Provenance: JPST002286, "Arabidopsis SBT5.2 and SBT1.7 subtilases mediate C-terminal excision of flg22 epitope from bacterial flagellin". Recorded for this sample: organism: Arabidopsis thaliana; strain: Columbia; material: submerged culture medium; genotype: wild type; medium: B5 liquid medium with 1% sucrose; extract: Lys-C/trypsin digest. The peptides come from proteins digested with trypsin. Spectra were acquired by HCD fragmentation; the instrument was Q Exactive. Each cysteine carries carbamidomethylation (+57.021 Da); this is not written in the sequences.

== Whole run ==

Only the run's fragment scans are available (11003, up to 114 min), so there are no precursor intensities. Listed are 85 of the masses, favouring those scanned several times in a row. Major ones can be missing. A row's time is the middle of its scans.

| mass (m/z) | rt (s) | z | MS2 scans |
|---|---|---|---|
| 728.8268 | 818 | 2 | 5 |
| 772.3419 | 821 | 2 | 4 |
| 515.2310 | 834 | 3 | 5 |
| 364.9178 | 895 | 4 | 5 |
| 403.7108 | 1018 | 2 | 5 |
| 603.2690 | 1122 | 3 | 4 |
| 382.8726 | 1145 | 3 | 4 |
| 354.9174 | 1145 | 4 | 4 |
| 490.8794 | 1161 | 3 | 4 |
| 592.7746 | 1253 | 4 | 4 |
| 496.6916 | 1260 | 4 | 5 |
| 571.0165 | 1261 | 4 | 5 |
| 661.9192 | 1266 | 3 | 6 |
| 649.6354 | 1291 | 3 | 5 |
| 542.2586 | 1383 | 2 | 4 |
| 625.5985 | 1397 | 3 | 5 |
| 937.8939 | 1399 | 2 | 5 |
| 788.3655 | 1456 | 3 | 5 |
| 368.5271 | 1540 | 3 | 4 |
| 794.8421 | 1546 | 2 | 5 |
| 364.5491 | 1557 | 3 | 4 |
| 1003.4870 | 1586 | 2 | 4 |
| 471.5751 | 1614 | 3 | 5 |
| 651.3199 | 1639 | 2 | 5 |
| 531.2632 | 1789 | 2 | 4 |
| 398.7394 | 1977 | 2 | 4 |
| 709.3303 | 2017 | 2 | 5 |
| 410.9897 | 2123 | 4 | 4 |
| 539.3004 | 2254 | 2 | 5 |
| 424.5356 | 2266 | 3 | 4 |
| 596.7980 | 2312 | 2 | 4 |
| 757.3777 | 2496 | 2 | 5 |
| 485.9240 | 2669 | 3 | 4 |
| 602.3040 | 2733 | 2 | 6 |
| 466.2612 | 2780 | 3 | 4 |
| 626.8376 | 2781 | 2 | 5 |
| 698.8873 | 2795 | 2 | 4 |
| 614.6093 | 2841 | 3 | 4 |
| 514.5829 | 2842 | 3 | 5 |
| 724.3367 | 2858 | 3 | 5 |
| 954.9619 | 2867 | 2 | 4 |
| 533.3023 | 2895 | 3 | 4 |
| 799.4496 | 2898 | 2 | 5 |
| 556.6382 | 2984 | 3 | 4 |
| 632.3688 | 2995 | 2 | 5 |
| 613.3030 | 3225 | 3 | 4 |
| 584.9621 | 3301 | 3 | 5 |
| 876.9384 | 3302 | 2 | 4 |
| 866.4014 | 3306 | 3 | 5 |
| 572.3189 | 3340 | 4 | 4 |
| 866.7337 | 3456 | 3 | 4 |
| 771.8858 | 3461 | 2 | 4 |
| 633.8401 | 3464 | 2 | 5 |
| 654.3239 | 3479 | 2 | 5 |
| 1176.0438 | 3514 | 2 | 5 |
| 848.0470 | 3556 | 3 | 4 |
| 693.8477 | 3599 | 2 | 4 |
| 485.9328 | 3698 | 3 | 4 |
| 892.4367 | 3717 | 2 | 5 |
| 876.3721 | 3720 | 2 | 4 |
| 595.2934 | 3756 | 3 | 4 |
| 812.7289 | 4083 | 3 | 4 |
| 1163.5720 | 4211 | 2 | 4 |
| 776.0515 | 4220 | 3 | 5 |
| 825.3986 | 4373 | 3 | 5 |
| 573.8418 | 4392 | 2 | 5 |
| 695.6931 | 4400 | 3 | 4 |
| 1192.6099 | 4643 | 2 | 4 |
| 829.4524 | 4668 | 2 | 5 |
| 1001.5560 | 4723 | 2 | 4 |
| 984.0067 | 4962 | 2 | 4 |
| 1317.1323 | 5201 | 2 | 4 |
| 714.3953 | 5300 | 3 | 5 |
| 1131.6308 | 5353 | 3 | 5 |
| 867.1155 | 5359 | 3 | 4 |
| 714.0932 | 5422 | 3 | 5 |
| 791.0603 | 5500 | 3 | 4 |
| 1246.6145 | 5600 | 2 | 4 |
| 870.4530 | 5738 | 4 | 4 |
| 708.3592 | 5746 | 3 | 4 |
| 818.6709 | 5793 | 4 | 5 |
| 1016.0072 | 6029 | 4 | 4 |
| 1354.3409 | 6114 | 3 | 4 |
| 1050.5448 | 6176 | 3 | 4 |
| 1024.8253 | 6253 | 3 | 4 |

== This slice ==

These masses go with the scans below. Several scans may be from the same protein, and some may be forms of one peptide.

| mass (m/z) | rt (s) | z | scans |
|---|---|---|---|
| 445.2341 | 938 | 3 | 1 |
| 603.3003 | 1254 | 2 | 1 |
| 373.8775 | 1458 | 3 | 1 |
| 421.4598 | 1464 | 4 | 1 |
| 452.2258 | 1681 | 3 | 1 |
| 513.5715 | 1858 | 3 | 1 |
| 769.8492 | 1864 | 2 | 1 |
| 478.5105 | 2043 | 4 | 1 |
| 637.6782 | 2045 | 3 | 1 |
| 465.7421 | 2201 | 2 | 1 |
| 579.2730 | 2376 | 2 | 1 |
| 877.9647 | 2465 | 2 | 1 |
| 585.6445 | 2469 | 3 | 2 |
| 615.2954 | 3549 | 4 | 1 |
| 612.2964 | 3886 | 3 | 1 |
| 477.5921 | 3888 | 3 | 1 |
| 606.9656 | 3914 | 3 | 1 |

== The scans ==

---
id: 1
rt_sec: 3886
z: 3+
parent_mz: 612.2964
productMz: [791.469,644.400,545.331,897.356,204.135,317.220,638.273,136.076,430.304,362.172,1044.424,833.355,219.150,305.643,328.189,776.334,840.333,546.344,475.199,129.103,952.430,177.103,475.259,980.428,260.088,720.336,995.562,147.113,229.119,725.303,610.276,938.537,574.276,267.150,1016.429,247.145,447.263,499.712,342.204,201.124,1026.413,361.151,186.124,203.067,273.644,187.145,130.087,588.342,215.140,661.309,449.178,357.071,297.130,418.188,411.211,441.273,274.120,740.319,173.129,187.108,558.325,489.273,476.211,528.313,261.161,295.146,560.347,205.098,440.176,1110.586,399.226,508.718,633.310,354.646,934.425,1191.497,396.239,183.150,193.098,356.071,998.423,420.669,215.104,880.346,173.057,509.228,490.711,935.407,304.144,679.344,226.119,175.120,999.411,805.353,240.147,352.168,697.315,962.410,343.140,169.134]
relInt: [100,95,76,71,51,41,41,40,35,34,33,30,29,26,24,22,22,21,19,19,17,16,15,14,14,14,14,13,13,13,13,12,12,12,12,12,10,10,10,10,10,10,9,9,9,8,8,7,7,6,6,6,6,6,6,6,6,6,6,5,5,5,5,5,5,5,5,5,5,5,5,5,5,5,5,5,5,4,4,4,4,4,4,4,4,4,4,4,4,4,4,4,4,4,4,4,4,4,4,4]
Candidate: M[Oxidation]RNGYSDGFFVDLLGK
Probability: 0.99
Peak identities: y1 = 147.113; y2 = 204.135; y3 = 317.220; y4 = 430.304; y5 = 545.331; y6 = 644.400; y7 = 791.469; y7^2+ = 396.239; y8 = 938.537; y9 = 995.562; y10 = 1110.586; b2 = 304.144; b3 = 418.188; b5 = 638.273; b6 = 725.303; b7 = 840.333; b7^2+ = 420.669; b8 = 897.356; b8^2+ = 449.178; b9 = 1044.424; b10 = 1191.497; y1-H2O = 129.103; y1-NH3 = 130.087; y2-H2O = 186.124; y2-NH3 = 187.108; y9-H2O^2+ = 489.273; b2-CH4SO = 240.147; b4-CH4SO = 411.211; b5-CH4SO = 574.276; b6-CH4SO = 661.309; b6-NH3^2+ = 354.646; b7-CH4SO = 776.334; b8-CH4SO = 833.355; b8-H2O^2+ = 440.176; b9-CH4SO = 980.428; b9-H2O = 1026.413; a5 = 610.276; a6 = 697.315; a9 = 1016.429; DG internal = 173.057; GF-CO internal = 177.103; DL-CO internal = 201.124; SD internal = 203.067; GF internal = 205.098; VD internal = 215.104; FV-CO internal = 219.150; DL internal = 229.119; FV internal = 247.145; SDG internal = 260.088; FF-CO internal = 267.150; FF internal = 295.146; VDL internal = 328.189; DLL internal = 342.204; GFF internal = 352.168; FVD internal = 362.172; DLLG internal = 399.226; VDLL internal = 441.273; FVDL internal = 475.259; immonium Y = 136.076

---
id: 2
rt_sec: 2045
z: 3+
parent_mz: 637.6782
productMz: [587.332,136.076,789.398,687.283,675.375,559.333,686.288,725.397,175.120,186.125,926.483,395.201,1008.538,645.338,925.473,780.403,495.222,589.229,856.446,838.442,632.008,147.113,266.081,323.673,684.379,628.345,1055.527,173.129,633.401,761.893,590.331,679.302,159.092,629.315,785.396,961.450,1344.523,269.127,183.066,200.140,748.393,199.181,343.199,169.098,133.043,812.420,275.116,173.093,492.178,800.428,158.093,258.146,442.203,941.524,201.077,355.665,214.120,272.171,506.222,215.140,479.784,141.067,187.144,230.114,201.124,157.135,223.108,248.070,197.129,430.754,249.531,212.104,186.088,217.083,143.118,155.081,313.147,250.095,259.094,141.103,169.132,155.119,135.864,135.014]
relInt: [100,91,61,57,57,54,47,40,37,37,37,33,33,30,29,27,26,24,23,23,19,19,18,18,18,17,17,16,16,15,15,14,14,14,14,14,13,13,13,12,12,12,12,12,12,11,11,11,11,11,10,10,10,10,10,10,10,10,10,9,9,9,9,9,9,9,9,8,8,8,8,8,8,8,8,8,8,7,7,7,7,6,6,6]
Candidate: RFRGEIGGISYGTQTLR
Probability: 0.90
Peak identities: y1 = 175.120; y6 = 675.375; y7 = 838.442; y8 = 925.473; b5^2+ = 323.673; b14^2+ = 761.893; b15^2+ = 812.420; y1-NH3 = 158.093; y3-H2O^2+ = 186.125; b5-NH3 = 629.315; b8-NH3 = 856.446; precursor-NH3^3+ = 632.008; GIS internal = 258.146; QTL internal = 343.199; immonium Y = 136.076

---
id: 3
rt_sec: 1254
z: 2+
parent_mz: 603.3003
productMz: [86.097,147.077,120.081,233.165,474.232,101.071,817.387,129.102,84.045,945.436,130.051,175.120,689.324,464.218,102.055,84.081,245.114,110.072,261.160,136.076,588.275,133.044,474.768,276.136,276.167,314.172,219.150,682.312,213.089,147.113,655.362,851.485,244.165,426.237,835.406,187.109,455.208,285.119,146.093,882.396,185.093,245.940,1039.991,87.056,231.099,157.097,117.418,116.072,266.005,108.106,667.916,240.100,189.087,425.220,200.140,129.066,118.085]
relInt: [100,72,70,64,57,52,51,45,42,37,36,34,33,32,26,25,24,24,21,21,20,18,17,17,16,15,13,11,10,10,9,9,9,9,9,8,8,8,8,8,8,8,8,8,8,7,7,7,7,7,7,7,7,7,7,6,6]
Candidate: LFQQTNPSDR
Probability: 0.99
Peak identities: y1 = 175.120; y4 = 474.232; y5 = 588.275; y6 = 689.324; y7 = 817.387; y8 = 945.436; b2 = 261.160; y8-H2O^2+ = 464.218; a2 = 233.165; PS-CO internal = 157.097; PS internal = 185.093; FQ internal = 276.136; immonium Q-NH3 = 84.045; immonium L/I = 86.097; immonium N = 87.056; immonium Q = 101.071; immonium F = 120.081

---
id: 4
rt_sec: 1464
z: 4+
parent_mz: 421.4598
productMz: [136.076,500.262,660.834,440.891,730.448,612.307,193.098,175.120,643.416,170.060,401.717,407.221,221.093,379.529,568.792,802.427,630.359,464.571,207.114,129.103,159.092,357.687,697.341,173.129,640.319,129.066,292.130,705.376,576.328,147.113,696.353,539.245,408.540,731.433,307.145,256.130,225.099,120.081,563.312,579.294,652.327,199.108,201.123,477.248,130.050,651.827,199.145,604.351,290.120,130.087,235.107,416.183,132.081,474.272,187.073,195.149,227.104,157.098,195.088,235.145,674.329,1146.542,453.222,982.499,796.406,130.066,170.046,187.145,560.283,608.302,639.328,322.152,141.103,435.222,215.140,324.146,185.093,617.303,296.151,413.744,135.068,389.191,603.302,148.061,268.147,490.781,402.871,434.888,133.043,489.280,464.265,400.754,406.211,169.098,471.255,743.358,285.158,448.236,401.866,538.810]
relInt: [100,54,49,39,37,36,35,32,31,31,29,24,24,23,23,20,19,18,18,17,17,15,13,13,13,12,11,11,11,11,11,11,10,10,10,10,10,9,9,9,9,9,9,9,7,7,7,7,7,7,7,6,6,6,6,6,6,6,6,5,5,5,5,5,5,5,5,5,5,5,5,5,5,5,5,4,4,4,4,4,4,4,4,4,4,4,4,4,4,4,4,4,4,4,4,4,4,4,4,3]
Candidate: AGYAPSHWVGPGRGDR
Probability: 0.99
Peak identities: y1 = 175.120; y7^2+ = 357.687; y8^2+ = 407.221; y9^2+ = 500.262; y10^2+ = 568.792; y10^3+ = 379.529; y11^2+ = 612.307; y11^3+ = 408.540; y12^2+ = 660.834; y12^3+ = 440.891; y13^2+ = 696.353; y13^3+ = 464.571; b2 = 129.066; b3 = 292.130; b14^2+ = 697.341; y6-NH3 = 640.319; y8-NH3 = 796.406; y11-H2O^2+ = 603.302; y12-H2O^2+ = 651.827; y12-NH3^2+ = 652.327; VG-CO internal = 129.103; AP-CO internal = 141.103; VG internal = 157.098; AP internal = 169.098; PS internal = 185.093; GY-CO internal = 193.098; YA-CO internal = 207.114; GY internal = 221.093; SH internal = 225.099; YA internal = 235.107; APS internal = 256.130; HW-CO internal = 296.151; PSH internal = 322.152; HW internal = 324.146; immonium Y = 136.076; immonium W = 159.092

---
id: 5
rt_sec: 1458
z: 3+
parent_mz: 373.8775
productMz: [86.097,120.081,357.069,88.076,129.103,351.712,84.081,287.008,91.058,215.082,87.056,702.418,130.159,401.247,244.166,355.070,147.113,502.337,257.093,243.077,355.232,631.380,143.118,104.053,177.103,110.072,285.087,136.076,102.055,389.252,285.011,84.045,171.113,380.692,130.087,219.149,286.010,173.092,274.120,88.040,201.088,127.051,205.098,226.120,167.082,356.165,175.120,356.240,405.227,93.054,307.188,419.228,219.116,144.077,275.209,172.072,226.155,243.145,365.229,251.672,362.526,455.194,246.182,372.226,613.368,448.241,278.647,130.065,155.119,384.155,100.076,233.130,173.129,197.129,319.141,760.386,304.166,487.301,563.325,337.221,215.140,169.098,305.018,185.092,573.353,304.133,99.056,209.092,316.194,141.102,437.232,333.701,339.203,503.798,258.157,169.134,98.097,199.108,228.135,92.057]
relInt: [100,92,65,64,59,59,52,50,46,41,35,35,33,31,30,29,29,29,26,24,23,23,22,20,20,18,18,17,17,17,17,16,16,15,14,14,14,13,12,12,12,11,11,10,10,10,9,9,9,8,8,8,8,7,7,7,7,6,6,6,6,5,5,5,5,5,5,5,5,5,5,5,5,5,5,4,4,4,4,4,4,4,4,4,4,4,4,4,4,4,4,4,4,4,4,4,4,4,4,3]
Candidate: NGFVAELNKK
Probability: 0.99
Peak identities: y1 = 147.113; y2 = 275.209; y3 = 389.252; y4 = 502.337; y4^2+ = 251.672; y5 = 631.380; y5^2+ = 316.194; y6 = 702.418; y6^2+ = 351.712; y7^2+ = 401.247; b2 = 172.072; b3 = 319.141; y1-H2O = 129.103; y1-NH3 = 130.087; y3-NH3 = 372.226; y5-H2O = 613.368; y5-H2O^2+ = 307.188; a1 = 87.056; a2 = 144.077; GFV internal = 304.166; immonium E-H2O = 84.045; immonium K-NH3 = 84.081; immonium L/I = 86.097; immonium E = 102.055; immonium F = 120.081

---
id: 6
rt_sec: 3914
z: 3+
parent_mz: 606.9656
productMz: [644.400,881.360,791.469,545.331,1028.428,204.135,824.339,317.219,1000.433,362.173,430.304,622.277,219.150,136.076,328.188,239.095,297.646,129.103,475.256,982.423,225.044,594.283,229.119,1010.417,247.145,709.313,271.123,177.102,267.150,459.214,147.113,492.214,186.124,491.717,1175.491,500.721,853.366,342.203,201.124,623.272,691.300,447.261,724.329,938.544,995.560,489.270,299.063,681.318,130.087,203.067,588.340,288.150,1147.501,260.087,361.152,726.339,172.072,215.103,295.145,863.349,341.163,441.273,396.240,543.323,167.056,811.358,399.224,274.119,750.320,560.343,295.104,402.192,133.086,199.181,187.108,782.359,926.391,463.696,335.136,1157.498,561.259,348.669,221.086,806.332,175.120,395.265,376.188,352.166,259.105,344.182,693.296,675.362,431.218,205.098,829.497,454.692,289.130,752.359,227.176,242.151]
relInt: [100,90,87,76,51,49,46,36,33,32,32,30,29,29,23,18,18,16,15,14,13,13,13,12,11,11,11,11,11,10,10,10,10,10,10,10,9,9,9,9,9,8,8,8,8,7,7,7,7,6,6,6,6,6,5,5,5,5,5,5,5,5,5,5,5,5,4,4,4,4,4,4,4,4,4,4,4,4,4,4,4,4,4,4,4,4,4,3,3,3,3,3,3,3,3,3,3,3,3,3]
Against scan 1, this peptide measures about 15.99 Da lighter. The peaks in common include that scan's y3, y4, y5, y6, y7, y7^2+, y8 and y9. Moved by the same mass: that scan's b2 to 288.150, b3 to 402.192, b5 to 622.277, b6 to 709.313, b7 to 824.339.
Candidate: MRNGYSDGFFVDLLGK
Probability: 0.99
Peak identities: y1 = 147.113; y2 = 204.135; y3 = 317.219; y4 = 430.304; y5 = 545.331; y6 = 644.400; y7 = 791.469; y7^2+ = 396.240; y8 = 938.544; y9 = 995.560; b2 = 288.150; b3 = 402.192; b4 = 459.214; b5 = 622.277; b6 = 709.313; b7 = 824.339; b8 = 881.360; b9 = 1028.428; b10 = 1175.491; y1-H2O = 129.103; y1-NH3 = 130.087; y2-H2O = 186.124; y2-NH3 = 187.108; b2-NH3 = 271.123; b6-H2O = 691.300; b7-H2O = 806.332; b8-H2O = 863.349; b9-H2O = 1010.417; a4 = 431.218; a5 = 594.283; a6 = 681.318; a8 = 853.366; a9 = 1000.433; a10 = 1147.501; NG internal = 172.072; GF-CO internal = 177.102; LL-CO internal = 199.181; DL-CO internal = 201.124; SD internal = 203.067; GF internal = 205.098; VD internal = 215.103; FV-CO internal = 219.150; LL internal = 227.176; DL internal = 229.119; FV internal = 247.145; SDG internal = 260.087; FF-CO internal = 267.150; FF internal = 295.145; VDL internal = 328.188; NGY internal = 335.136; DLL internal = 342.203; GFF internal = 352.166; FVD internal = 362.173; DLLG internal = 399.224; VDLL internal = 441.273; FVDL internal = 475.256; immonium Y = 136.076

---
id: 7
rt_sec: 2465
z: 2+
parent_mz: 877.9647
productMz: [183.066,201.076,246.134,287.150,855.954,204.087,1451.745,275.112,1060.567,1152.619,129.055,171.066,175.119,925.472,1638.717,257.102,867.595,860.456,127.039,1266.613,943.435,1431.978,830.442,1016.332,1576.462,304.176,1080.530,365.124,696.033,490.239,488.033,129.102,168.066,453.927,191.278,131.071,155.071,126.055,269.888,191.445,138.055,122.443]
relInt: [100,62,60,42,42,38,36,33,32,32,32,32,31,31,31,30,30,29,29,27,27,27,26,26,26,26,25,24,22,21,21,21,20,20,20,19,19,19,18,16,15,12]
Candidate: FRGEIGGISYGTQTLR
Probability: 0.90
Peak identities: y1 = 175.119; y8 = 925.472; y11 = 1152.619; y14 = 1451.745; b2 = 304.176; b4 = 490.239; b8 = 830.442; b10 = 1080.530; b2-NH3 = 287.150

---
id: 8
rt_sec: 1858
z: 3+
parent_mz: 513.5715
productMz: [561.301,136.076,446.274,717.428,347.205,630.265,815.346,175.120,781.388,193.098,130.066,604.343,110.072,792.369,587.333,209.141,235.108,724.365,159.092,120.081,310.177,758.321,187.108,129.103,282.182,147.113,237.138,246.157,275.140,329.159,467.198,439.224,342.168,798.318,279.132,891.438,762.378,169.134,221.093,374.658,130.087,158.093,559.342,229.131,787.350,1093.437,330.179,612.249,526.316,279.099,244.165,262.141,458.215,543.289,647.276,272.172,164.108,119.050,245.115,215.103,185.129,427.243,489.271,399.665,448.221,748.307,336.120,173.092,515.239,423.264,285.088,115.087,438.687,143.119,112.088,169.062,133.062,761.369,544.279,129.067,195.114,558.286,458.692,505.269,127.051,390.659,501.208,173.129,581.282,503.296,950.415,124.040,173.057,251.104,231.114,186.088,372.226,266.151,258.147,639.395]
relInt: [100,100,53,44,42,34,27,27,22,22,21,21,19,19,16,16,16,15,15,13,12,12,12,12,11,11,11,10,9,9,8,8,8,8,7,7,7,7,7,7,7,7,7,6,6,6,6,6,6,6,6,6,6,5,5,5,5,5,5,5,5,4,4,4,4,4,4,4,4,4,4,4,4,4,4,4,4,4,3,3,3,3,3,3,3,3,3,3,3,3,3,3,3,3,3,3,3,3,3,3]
Candidate: GDRWDQGYDVTAR
Probability: 0.99
Peak identities: y1 = 175.120; y2 = 246.157; y3 = 347.205; y4 = 446.274; y5 = 561.301; y6 = 724.365; y7 = 781.388; b2 = 173.057; b3 = 329.159; b4 = 515.239; b5 = 630.265; b6 = 758.321; b7 = 815.346; b9 = 1093.437; b11^2+ = 647.276; y1-NH3 = 158.093; y2-NH3 = 229.131; y3-NH3 = 330.179; y5-H2O = 543.289; y5-NH3 = 544.279; y8-H2O = 891.438; b5-H2O = 612.249; b7-NH3 = 798.318; b7-NH3^2+ = 399.665; a7 = 787.350; TA internal = 173.092; QG internal = 186.088; DV-CO internal = 187.108; GY-CO internal = 193.098; DV internal = 215.103; GY internal = 221.093; YD-CO internal = 251.104; YD internal = 279.099; GYD internal = 336.120; DRW internal = 458.215; immonium R-NH3 = 112.088; immonium Y = 136.076; immonium W = 159.092

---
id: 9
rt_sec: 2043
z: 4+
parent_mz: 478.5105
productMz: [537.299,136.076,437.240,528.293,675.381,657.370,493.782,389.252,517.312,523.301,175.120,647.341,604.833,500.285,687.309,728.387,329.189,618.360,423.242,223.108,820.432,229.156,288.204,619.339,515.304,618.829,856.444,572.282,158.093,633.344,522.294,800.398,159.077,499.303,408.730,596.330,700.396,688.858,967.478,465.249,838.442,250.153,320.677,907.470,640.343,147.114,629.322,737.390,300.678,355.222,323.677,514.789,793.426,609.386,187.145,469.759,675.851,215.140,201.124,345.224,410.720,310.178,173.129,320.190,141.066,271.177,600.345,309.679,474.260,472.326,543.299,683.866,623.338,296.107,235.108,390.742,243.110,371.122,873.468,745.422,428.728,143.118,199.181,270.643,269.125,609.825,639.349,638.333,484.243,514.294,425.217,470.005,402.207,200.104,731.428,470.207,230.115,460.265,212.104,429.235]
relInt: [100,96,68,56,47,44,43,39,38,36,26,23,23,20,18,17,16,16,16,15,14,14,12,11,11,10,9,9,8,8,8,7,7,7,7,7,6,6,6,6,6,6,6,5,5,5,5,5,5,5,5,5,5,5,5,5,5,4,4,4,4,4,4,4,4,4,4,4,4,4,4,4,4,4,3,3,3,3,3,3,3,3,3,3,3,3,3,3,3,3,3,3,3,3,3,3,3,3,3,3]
Same neutral mass as scan 2, at another charge and at about the same time. Recurring here: scan 2's b5^2+, y1, y6 and y7.
Candidate: RFRGEIGGISYGTQTLR
Probability: 0.99
Peak identities: y1 = 175.120; y2 = 288.204; y3 = 389.252; y4 = 517.312; y5 = 618.360; y5^2+ = 309.679; y6 = 675.381; y7 = 838.442; y12^2+ = 633.344; b5^2+ = 323.677; b7^2+ = 408.730; b8 = 873.468; b8^2+ = 437.240; b9^2+ = 493.782; b10^2+ = 537.299; b11^2+ = 618.829; b12^2+ = 647.341; y1-NH3 = 158.093; y2-NH3 = 271.177; y4-H2O = 499.303; y4-NH3 = 500.285; y4-H2O^2+ = 250.153; y5-H2O = 600.345; y5-H2O^2+ = 300.678; y6-H2O = 657.370; y6-H2O^2+ = 329.189; y7-H2O = 820.432; y7-H2O^2+ = 410.720; y8-H2O = 907.470; b5-NH3 = 629.322; b8-NH3 = 856.444; b8-NH3^2+ = 428.728; b10-H2O^2+ = 528.293; b11-H2O^2+ = 609.825; b12-H2O^2+ = 638.333; b13-H2O^2+ = 688.858; precursor-NH3^4+ = 474.260; GT-H2O internal = 141.066; GT internal = 159.077; IS-CO internal = 173.129; TL-CO internal = 187.145; IS internal = 201.124; TQ-H2O internal = 212.104; TL internal = 215.140; TQ internal = 230.115; immonium Y = 136.076

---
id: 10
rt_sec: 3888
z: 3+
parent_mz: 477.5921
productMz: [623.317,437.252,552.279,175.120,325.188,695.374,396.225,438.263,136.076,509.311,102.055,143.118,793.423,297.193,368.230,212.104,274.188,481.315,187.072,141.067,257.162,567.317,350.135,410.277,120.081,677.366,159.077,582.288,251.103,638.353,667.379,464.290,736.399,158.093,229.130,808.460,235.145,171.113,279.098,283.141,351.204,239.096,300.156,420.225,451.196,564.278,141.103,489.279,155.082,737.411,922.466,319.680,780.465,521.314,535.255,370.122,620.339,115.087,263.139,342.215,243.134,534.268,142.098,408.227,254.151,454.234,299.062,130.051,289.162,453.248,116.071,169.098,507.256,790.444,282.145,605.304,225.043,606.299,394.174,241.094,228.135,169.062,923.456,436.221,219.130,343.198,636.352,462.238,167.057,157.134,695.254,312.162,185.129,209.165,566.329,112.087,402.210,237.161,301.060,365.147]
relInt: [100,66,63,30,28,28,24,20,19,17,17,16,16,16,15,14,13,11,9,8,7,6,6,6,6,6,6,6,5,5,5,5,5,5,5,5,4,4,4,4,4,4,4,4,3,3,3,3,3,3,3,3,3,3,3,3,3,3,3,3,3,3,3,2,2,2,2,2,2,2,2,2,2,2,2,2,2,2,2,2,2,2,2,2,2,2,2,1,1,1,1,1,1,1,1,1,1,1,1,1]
Candidate: APGGLIEGIADYVR
Probability: 0.99
Peak identities: y1 = 175.120; y2 = 274.188; y3 = 437.252; y3^2+ = 219.130; y4 = 552.279; y5 = 623.317; y5^2+ = 312.162; y6 = 736.399; y7 = 793.423; y8 = 922.466; b2 = 169.098; b4 = 283.141; b5 = 396.225; b6 = 509.311; b7 = 638.353; b8 = 695.374; b9 = 808.460; y1-NH3 = 158.093; y2-NH3 = 257.162; y3-NH3 = 420.225; y4-H2O = 534.268; y4-NH3 = 535.255; y5-H2O = 605.304; b7-H2O = 620.339; b8-H2O = 677.366; b9-H2O = 790.444; a2 = 141.103; a5 = 368.230; a6 = 481.315; a8 = 667.379; a9 = 780.465; GL-CO internal = 143.118; PG internal = 155.082; IA-CO internal = 157.134; EG-CO internal = 159.077; EG-H2O internal = 169.062; GL internal = 171.113; IA internal = 185.129; EG internal = 187.072; PGG internal = 212.104; GGL internal = 228.135; YV-CO internal = 235.145; IE internal = 243.134; DY-CO internal = 251.103; YV internal = 263.139; DY internal = 279.098; IEG-H2O internal = 282.145; IEG internal = 300.156; PGGL internal = 325.188; ADY internal = 350.135; PGGLIE internal = 567.317; immonium E = 102.055; immonium R-NH3 = 112.087; immonium Y = 136.076
Further peaks fit a co-eluting peptide: NSYLSEVFSIGGR, charge 3, m/z 476.91; its peaks: y3 = 289.162; b3 = 365.147; y5 = 489.279; y6 = 636.352

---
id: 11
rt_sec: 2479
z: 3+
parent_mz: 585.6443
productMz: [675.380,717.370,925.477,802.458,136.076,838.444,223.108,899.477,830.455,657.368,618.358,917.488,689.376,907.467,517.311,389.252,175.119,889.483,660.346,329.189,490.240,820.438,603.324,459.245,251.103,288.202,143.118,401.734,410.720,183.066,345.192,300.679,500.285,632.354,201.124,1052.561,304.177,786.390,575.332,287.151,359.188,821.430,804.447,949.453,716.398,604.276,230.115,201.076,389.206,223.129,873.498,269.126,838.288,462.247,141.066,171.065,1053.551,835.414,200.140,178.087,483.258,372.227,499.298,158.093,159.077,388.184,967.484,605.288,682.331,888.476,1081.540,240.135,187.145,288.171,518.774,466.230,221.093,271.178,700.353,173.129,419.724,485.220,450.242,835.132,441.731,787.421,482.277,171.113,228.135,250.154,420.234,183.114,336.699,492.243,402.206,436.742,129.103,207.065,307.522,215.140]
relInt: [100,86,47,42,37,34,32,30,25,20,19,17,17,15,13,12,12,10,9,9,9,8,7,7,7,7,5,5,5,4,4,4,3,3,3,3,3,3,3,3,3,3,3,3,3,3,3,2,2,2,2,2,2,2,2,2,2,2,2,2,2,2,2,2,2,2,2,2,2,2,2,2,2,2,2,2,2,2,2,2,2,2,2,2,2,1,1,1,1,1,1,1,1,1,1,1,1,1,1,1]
The same neutral mass as scan 7, at another charge and at about the same time. The peaks in common include scan 7's b2, b4, b8, y1 and y8.
Candidate: FRGEIGGISYGTQTLR
Probability: 0.99
Peak identities: y1 = 175.119; y2 = 288.202; y3 = 389.252; y4 = 517.311; y5 = 618.358; y6 = 675.380; y7 = 838.444; y7^2+ = 419.724; y8 = 925.477; b2 = 304.177; b4 = 490.240; b5 = 603.324; b6 = 660.346; b7 = 717.370; b7^2+ = 359.188; b8 = 830.455; b9 = 917.488; b9^2+ = 459.245; y1-NH3 = 158.093; y2-NH3 = 271.178; y3-NH3 = 372.227; y4-H2O = 499.298; y4-NH3 = 500.285; y4-H2O^2+ = 250.154; y5-H2O^2+ = 300.679; y6-H2O = 657.368; y6-H2O^2+ = 329.189; y7-H2O = 820.438; y7-H2O^2+ = 410.720; y8-H2O = 907.467; b2-NH3 = 287.151; b9-H2O = 899.477; b9-H2O^2+ = 450.242; a4 = 462.247; a5 = 575.332; a6 = 632.354; a7 = 689.376; a8 = 802.458; GT-H2O internal = 141.066; IG-CO internal = 143.118; GT internal = 159.077; IG internal = 171.113; IS-CO internal = 173.129; IS-H2O internal = 183.114; TL-CO internal = 187.145; IS internal = 201.124; TL internal = 215.140; YG internal = 221.093; SY-CO internal = 223.108; IGG internal = 228.135; TQ internal = 230.115; SY internal = 251.103; GTQT internal = 388.184; immonium Y = 136.076

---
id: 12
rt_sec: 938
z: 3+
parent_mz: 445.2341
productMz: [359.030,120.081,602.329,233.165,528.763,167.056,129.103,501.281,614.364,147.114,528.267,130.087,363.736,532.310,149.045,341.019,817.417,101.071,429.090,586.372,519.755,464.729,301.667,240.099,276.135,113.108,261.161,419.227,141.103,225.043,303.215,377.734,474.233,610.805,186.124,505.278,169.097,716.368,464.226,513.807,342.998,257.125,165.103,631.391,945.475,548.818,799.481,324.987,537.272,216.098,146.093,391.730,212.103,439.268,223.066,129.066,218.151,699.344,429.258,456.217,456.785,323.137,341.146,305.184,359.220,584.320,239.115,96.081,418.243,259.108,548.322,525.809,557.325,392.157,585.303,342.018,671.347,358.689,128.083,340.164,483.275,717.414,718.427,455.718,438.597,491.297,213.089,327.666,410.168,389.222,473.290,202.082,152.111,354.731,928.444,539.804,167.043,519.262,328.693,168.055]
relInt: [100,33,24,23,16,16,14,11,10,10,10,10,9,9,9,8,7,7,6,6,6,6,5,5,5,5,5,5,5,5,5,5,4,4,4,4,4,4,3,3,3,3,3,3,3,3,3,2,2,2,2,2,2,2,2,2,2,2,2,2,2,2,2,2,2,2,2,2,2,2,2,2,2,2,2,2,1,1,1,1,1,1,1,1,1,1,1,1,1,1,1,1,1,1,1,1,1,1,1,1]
Compared with scan 3, the neutral mass is about 128.09 Da heavier. Recurring here: that scan's b2. Shifted by that mass: that scan's y1 to 303.215 (y2 here), y4 to 602.329 (y5 here), y5 to 716.368 (y6 here), y6 to 817.417 (y7 here), y7 to 945.475 (y8 here).
Candidate: LFQQTNPSDRK
Probability: 0.99
Peak identities: y1 = 147.114; y2 = 303.215; y2^2+ = 152.111; y3 = 418.243; y4 = 505.278; y5 = 602.329; y5^2+ = 301.667; y6 = 716.368; y6^2+ = 358.689; y7 = 817.417; y8 = 945.475; y9^2+ = 537.272; y10^2+ = 610.805; b2 = 261.161; b3 = 389.222; y1-H2O = 129.103; y1-NH3 = 130.087; y5-H2O = 584.320; y5-NH3 = 585.303; y6-NH3 = 699.344; y8-NH3 = 928.444; y8-NH3^2+ = 464.729; y9-H2O^2+ = 528.267; y9-NH3^2+ = 528.763; a2 = 233.165; immonium Q = 101.071; immonium F = 120.081

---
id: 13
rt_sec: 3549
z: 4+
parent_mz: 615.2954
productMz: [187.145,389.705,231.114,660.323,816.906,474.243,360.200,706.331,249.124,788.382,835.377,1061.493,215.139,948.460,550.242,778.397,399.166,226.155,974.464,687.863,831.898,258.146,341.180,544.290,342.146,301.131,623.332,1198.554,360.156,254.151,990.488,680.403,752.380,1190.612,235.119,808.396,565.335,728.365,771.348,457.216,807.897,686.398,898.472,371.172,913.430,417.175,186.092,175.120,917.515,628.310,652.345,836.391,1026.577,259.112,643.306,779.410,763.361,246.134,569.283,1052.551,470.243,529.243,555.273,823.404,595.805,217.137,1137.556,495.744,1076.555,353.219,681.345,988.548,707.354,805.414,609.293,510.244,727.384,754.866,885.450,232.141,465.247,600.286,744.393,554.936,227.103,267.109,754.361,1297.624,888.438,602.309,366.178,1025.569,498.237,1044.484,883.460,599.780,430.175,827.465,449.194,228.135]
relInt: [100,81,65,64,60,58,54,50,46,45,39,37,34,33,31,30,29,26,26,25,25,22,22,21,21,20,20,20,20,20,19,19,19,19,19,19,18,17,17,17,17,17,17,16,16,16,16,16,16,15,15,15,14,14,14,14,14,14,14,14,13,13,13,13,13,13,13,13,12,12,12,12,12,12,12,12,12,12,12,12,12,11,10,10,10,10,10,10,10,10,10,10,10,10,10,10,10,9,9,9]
Candidate: EFTGVVYHEVVHSWQWNGAGR
Probability: 0.99
Peak identities: y1 = 175.120; y2 = 232.141; y4 = 360.200; y5 = 474.243; y6 = 660.323; y7 = 788.382; y8 = 974.464; y9 = 1061.493; y10 = 1198.554; y10^2+ = 599.780; y11 = 1297.624; y14^2+ = 831.898; y14^3+ = 554.936; y15^2+ = 913.430; y15^3+ = 609.293; b15^3+ = 600.286; y5-NH3 = 457.216; y7-NH3 = 771.348; y13-H2O^2+ = 754.361; b3-H2O = 360.156; b4-H2O = 417.175; b9-H2O = 1044.484; a2 = 249.124; TGV internal = 258.146; HEV internal = 366.178; YHE internal = 430.175; HEVV internal = 465.247; VHSW internal = 510.244; VYHE internal = 529.243; y14^3+ iso1 = 555.273; y13-H2O^2+ iso1 = 754.866

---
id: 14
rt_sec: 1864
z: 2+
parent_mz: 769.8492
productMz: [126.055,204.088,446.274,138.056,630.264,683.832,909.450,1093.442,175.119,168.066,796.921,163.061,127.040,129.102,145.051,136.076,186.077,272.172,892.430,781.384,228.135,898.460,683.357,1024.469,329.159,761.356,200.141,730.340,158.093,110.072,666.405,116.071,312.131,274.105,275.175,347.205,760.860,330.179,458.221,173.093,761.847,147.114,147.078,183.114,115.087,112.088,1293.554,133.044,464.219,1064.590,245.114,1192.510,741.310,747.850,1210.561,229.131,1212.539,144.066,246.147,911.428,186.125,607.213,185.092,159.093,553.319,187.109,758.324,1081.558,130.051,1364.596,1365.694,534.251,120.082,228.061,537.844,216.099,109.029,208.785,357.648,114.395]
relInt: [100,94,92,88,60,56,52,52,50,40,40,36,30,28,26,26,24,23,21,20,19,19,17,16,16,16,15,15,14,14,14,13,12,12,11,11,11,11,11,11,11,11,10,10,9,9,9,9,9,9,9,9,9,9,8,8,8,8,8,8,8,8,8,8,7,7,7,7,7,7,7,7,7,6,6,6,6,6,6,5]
Same neutral mass as scan 8, at another charge and at about the same time. Recurring here: scan 8's b3, b5, b6, b9, y1, y3, y4 and y7.
Candidate: GDRWDQGYDVTAR
Probability: 0.99
Peak identities: y1 = 175.119; y3 = 347.205; y4 = 446.274; y7 = 781.384; y8 = 909.450; y9 = 1024.469; y10 = 1210.561; y11^2+ = 683.832; b3 = 329.159; b5 = 630.264; b6 = 758.324; b9 = 1093.442; b10 = 1192.510; b11 = 1293.554; b12 = 1364.596; y1-NH3 = 158.093; y2-NH3 = 229.131; y3-NH3 = 330.179; y8-NH3 = 892.430; b3-NH3 = 312.131; b6-NH3 = 741.310; precursor-H2O^2+ = 760.860; immonium R-NH3 = 112.088; immonium Y = 136.076; immonium W = 159.093; precursor-H2O^2+ iso1 = 761.356

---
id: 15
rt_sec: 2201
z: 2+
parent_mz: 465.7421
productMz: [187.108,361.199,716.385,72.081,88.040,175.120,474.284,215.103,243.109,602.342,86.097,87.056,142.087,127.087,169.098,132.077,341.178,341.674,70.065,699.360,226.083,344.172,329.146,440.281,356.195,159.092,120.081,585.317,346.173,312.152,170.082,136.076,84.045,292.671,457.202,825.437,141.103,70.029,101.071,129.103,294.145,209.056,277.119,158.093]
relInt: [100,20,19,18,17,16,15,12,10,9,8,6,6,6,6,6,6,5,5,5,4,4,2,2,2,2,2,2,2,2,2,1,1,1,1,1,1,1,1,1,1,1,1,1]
Candidate: DVNQLWR
Probability: 0.99
Peak identities: y1 = 175.120; y2 = 361.199; y3 = 474.284; y4 = 602.342; y5 = 716.385; b2 = 215.103; b3 = 329.146; b4 = 457.202; y1-NH3 = 158.093; y2-NH3 = 344.172; y4-NH3 = 585.317; y5-NH3 = 699.360; a1 = 88.040; a2 = 187.108; NQ internal = 243.109; NQL internal = 356.195; immonium V = 72.081; immonium Q-NH3 = 84.045; immonium L/I = 86.097; immonium N = 87.056; immonium Q = 101.071; immonium W = 159.092

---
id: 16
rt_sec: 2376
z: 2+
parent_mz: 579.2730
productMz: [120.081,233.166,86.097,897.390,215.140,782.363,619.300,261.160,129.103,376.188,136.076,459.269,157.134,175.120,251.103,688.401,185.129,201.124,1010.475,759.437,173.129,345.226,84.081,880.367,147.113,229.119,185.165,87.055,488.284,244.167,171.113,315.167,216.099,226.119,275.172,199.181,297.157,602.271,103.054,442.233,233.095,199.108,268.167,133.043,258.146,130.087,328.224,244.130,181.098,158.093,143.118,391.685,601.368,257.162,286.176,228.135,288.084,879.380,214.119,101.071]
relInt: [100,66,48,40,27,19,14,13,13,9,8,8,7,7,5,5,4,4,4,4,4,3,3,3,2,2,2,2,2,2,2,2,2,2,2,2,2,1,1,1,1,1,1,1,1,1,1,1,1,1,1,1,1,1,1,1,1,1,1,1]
Candidate: FLDYCNGLR
Probability: 0.99
Peak identities: y1 = 175.120; y3 = 345.226; y4 = 459.269; y5 = 619.300; y6 = 782.363; y6^2+ = 391.685; y7 = 897.390; y8 = 1010.475; b2 = 261.160; b3 = 376.188; y1-NH3 = 158.093; y5-NH3 = 602.271; y7-H2O = 879.380; y7-NH3 = 880.367; a2 = 233.166; GL-CO internal = 143.118; GL internal = 171.113; LD-CO internal = 201.124; LD internal = 229.119; immonium L/I = 86.097; immonium N = 87.055; immonium F = 120.081; immonium C(cam) = 133.043; immonium Y = 136.076

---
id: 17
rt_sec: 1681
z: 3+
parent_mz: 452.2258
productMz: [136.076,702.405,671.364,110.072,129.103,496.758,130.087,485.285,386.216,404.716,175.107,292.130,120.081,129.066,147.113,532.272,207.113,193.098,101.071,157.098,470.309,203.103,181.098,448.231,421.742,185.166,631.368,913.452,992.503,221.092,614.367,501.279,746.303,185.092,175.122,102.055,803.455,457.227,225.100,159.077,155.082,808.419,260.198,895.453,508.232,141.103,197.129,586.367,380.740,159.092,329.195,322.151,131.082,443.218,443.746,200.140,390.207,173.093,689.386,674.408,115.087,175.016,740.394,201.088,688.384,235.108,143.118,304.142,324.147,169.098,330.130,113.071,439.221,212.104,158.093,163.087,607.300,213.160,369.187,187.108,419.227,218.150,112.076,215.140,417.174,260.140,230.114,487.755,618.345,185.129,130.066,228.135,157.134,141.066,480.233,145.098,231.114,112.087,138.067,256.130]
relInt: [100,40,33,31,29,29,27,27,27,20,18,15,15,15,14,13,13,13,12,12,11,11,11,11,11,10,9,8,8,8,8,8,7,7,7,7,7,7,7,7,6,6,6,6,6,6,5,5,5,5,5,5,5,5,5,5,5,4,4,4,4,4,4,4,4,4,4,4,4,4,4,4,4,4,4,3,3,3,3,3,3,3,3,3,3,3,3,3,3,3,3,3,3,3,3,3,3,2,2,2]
Compared with scan 4, this peptide measures about 328.15 Da lighter. The peaks in common include scan 4's b2, b3 and y1. Moved by the same mass, divided by the ion's charge: scan 4's y10^2+ to 404.716 (y7^2+ here), y11^2+ to 448.231 (y8^2+ here), y12^2+ to 496.758 (y9^2+ here), y13^2+ to 532.272 (y10^2+ here).
Candidate: AGYAPSHWVGPGR
Probability: 0.99
Peak identities: y1 = 175.122; y3 = 329.195; y4 = 386.216; y5 = 485.285; y6 = 671.364; y7 = 808.419; y7^2+ = 404.716; y8 = 895.453; y8^2+ = 448.231; y9 = 992.503; y9^2+ = 496.758; y10^2+ = 532.272; b2 = 129.066; b3 = 292.130; y1-NH3 = 158.093; y4-NH3 = 369.187; y9-H2O^2+ = 487.755; a2 = 101.071; VG-CO internal = 129.103; AP-CO internal = 141.103; GP internal = 155.082; VG internal = 157.098; AP internal = 169.098; PS internal = 185.092; GY-CO internal = 193.098; YA-CO internal = 207.113; GPG internal = 212.104; GY internal = 221.092; SH internal = 225.100; YA internal = 235.108; APS internal = 256.130; PSH-H2O internal = 304.142; PSH internal = 322.151; HW internal = 324.147; PSHW internal = 508.232; PSHWV internal = 607.300; immonium H = 110.072; immonium R-NH3 = 112.087; immonium Y = 136.076; immonium W = 159.092

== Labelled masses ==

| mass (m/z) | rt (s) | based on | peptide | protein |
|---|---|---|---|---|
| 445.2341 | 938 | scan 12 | LFQQTNPSDRK | At2g15220/F15A23.4 (Q9SKL6) |
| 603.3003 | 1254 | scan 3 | LFQQTNPSDR | At2g15220/F15A23.4 (Q9SKL6) |
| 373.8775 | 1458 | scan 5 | NGFVAELNKK | At2g15220/F15A23.4 (Q9SKL6) |
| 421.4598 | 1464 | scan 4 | AGYAPSHWVGPGRGDR | At2g15220/F15A23.4 (Q9SKL6) |
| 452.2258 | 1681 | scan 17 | AGYAPSHWVGPGR | At2g15220/F15A23.4 (Q9SKL6) |
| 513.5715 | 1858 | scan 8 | GDRWDQGYDVTAR | At2g15220/F15A23.4 (Q9SKL6) |
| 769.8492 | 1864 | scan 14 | GDRWDQGYDVTAR | At2g15220/F15A23.4 (Q9SKL6) |
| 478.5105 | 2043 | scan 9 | RFRGEIGGISYGTQTLR | At2g15220/F15A23.4 (Q9SKL6) |
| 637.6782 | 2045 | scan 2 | RFRGEIGGISYGTQTLR | At2g15220/F15A23.4 (Q9SKL6) |
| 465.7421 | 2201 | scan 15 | DVNQLWR | At2g15220/F15A23.4 (Q9SKL6) |
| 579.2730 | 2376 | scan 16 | FLDYCNGLR | At2g15220/F15A23.4 (Q9SKL6) |
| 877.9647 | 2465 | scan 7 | FRGEIGGISYGTQTLR | At2g15220/F15A23.4 (Q9SKL6) |
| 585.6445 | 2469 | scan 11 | FRGEIGGISYGTQTLR | At2g15220/F15A23.4 (Q9SKL6) |
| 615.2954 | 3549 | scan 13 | EFTGVVYHEVVHSWQWNGAGR | At2g15220/F15A23.4 (Q9SKL6) |
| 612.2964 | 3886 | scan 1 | M[Oxidation]RNGYSDGFFVDLLGK | At2g15220/F15A23.4 (Q9SKL6) |
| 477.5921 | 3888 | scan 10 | APGGLIEGIADYVR | At2g15220/F15A23.4 (Q9SKL6) |
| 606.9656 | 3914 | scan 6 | MRNGYSDGFFVDLLGK | At2g15220/F15A23.4 (Q9SKL6) |

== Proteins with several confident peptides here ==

- Scans 1, 2, 3, 4, 5, 6, 7, 8, 9, 10, 11, 12, 13, 14, 15, 16 and 17: 13 peptides of At2g15220/F15A23.4 (At2g15220, Q9SKL6, Arabidopsis thaliana). These scans cover residues 38-54, 63-73, 113-147 and 150-217 of its 225 residues.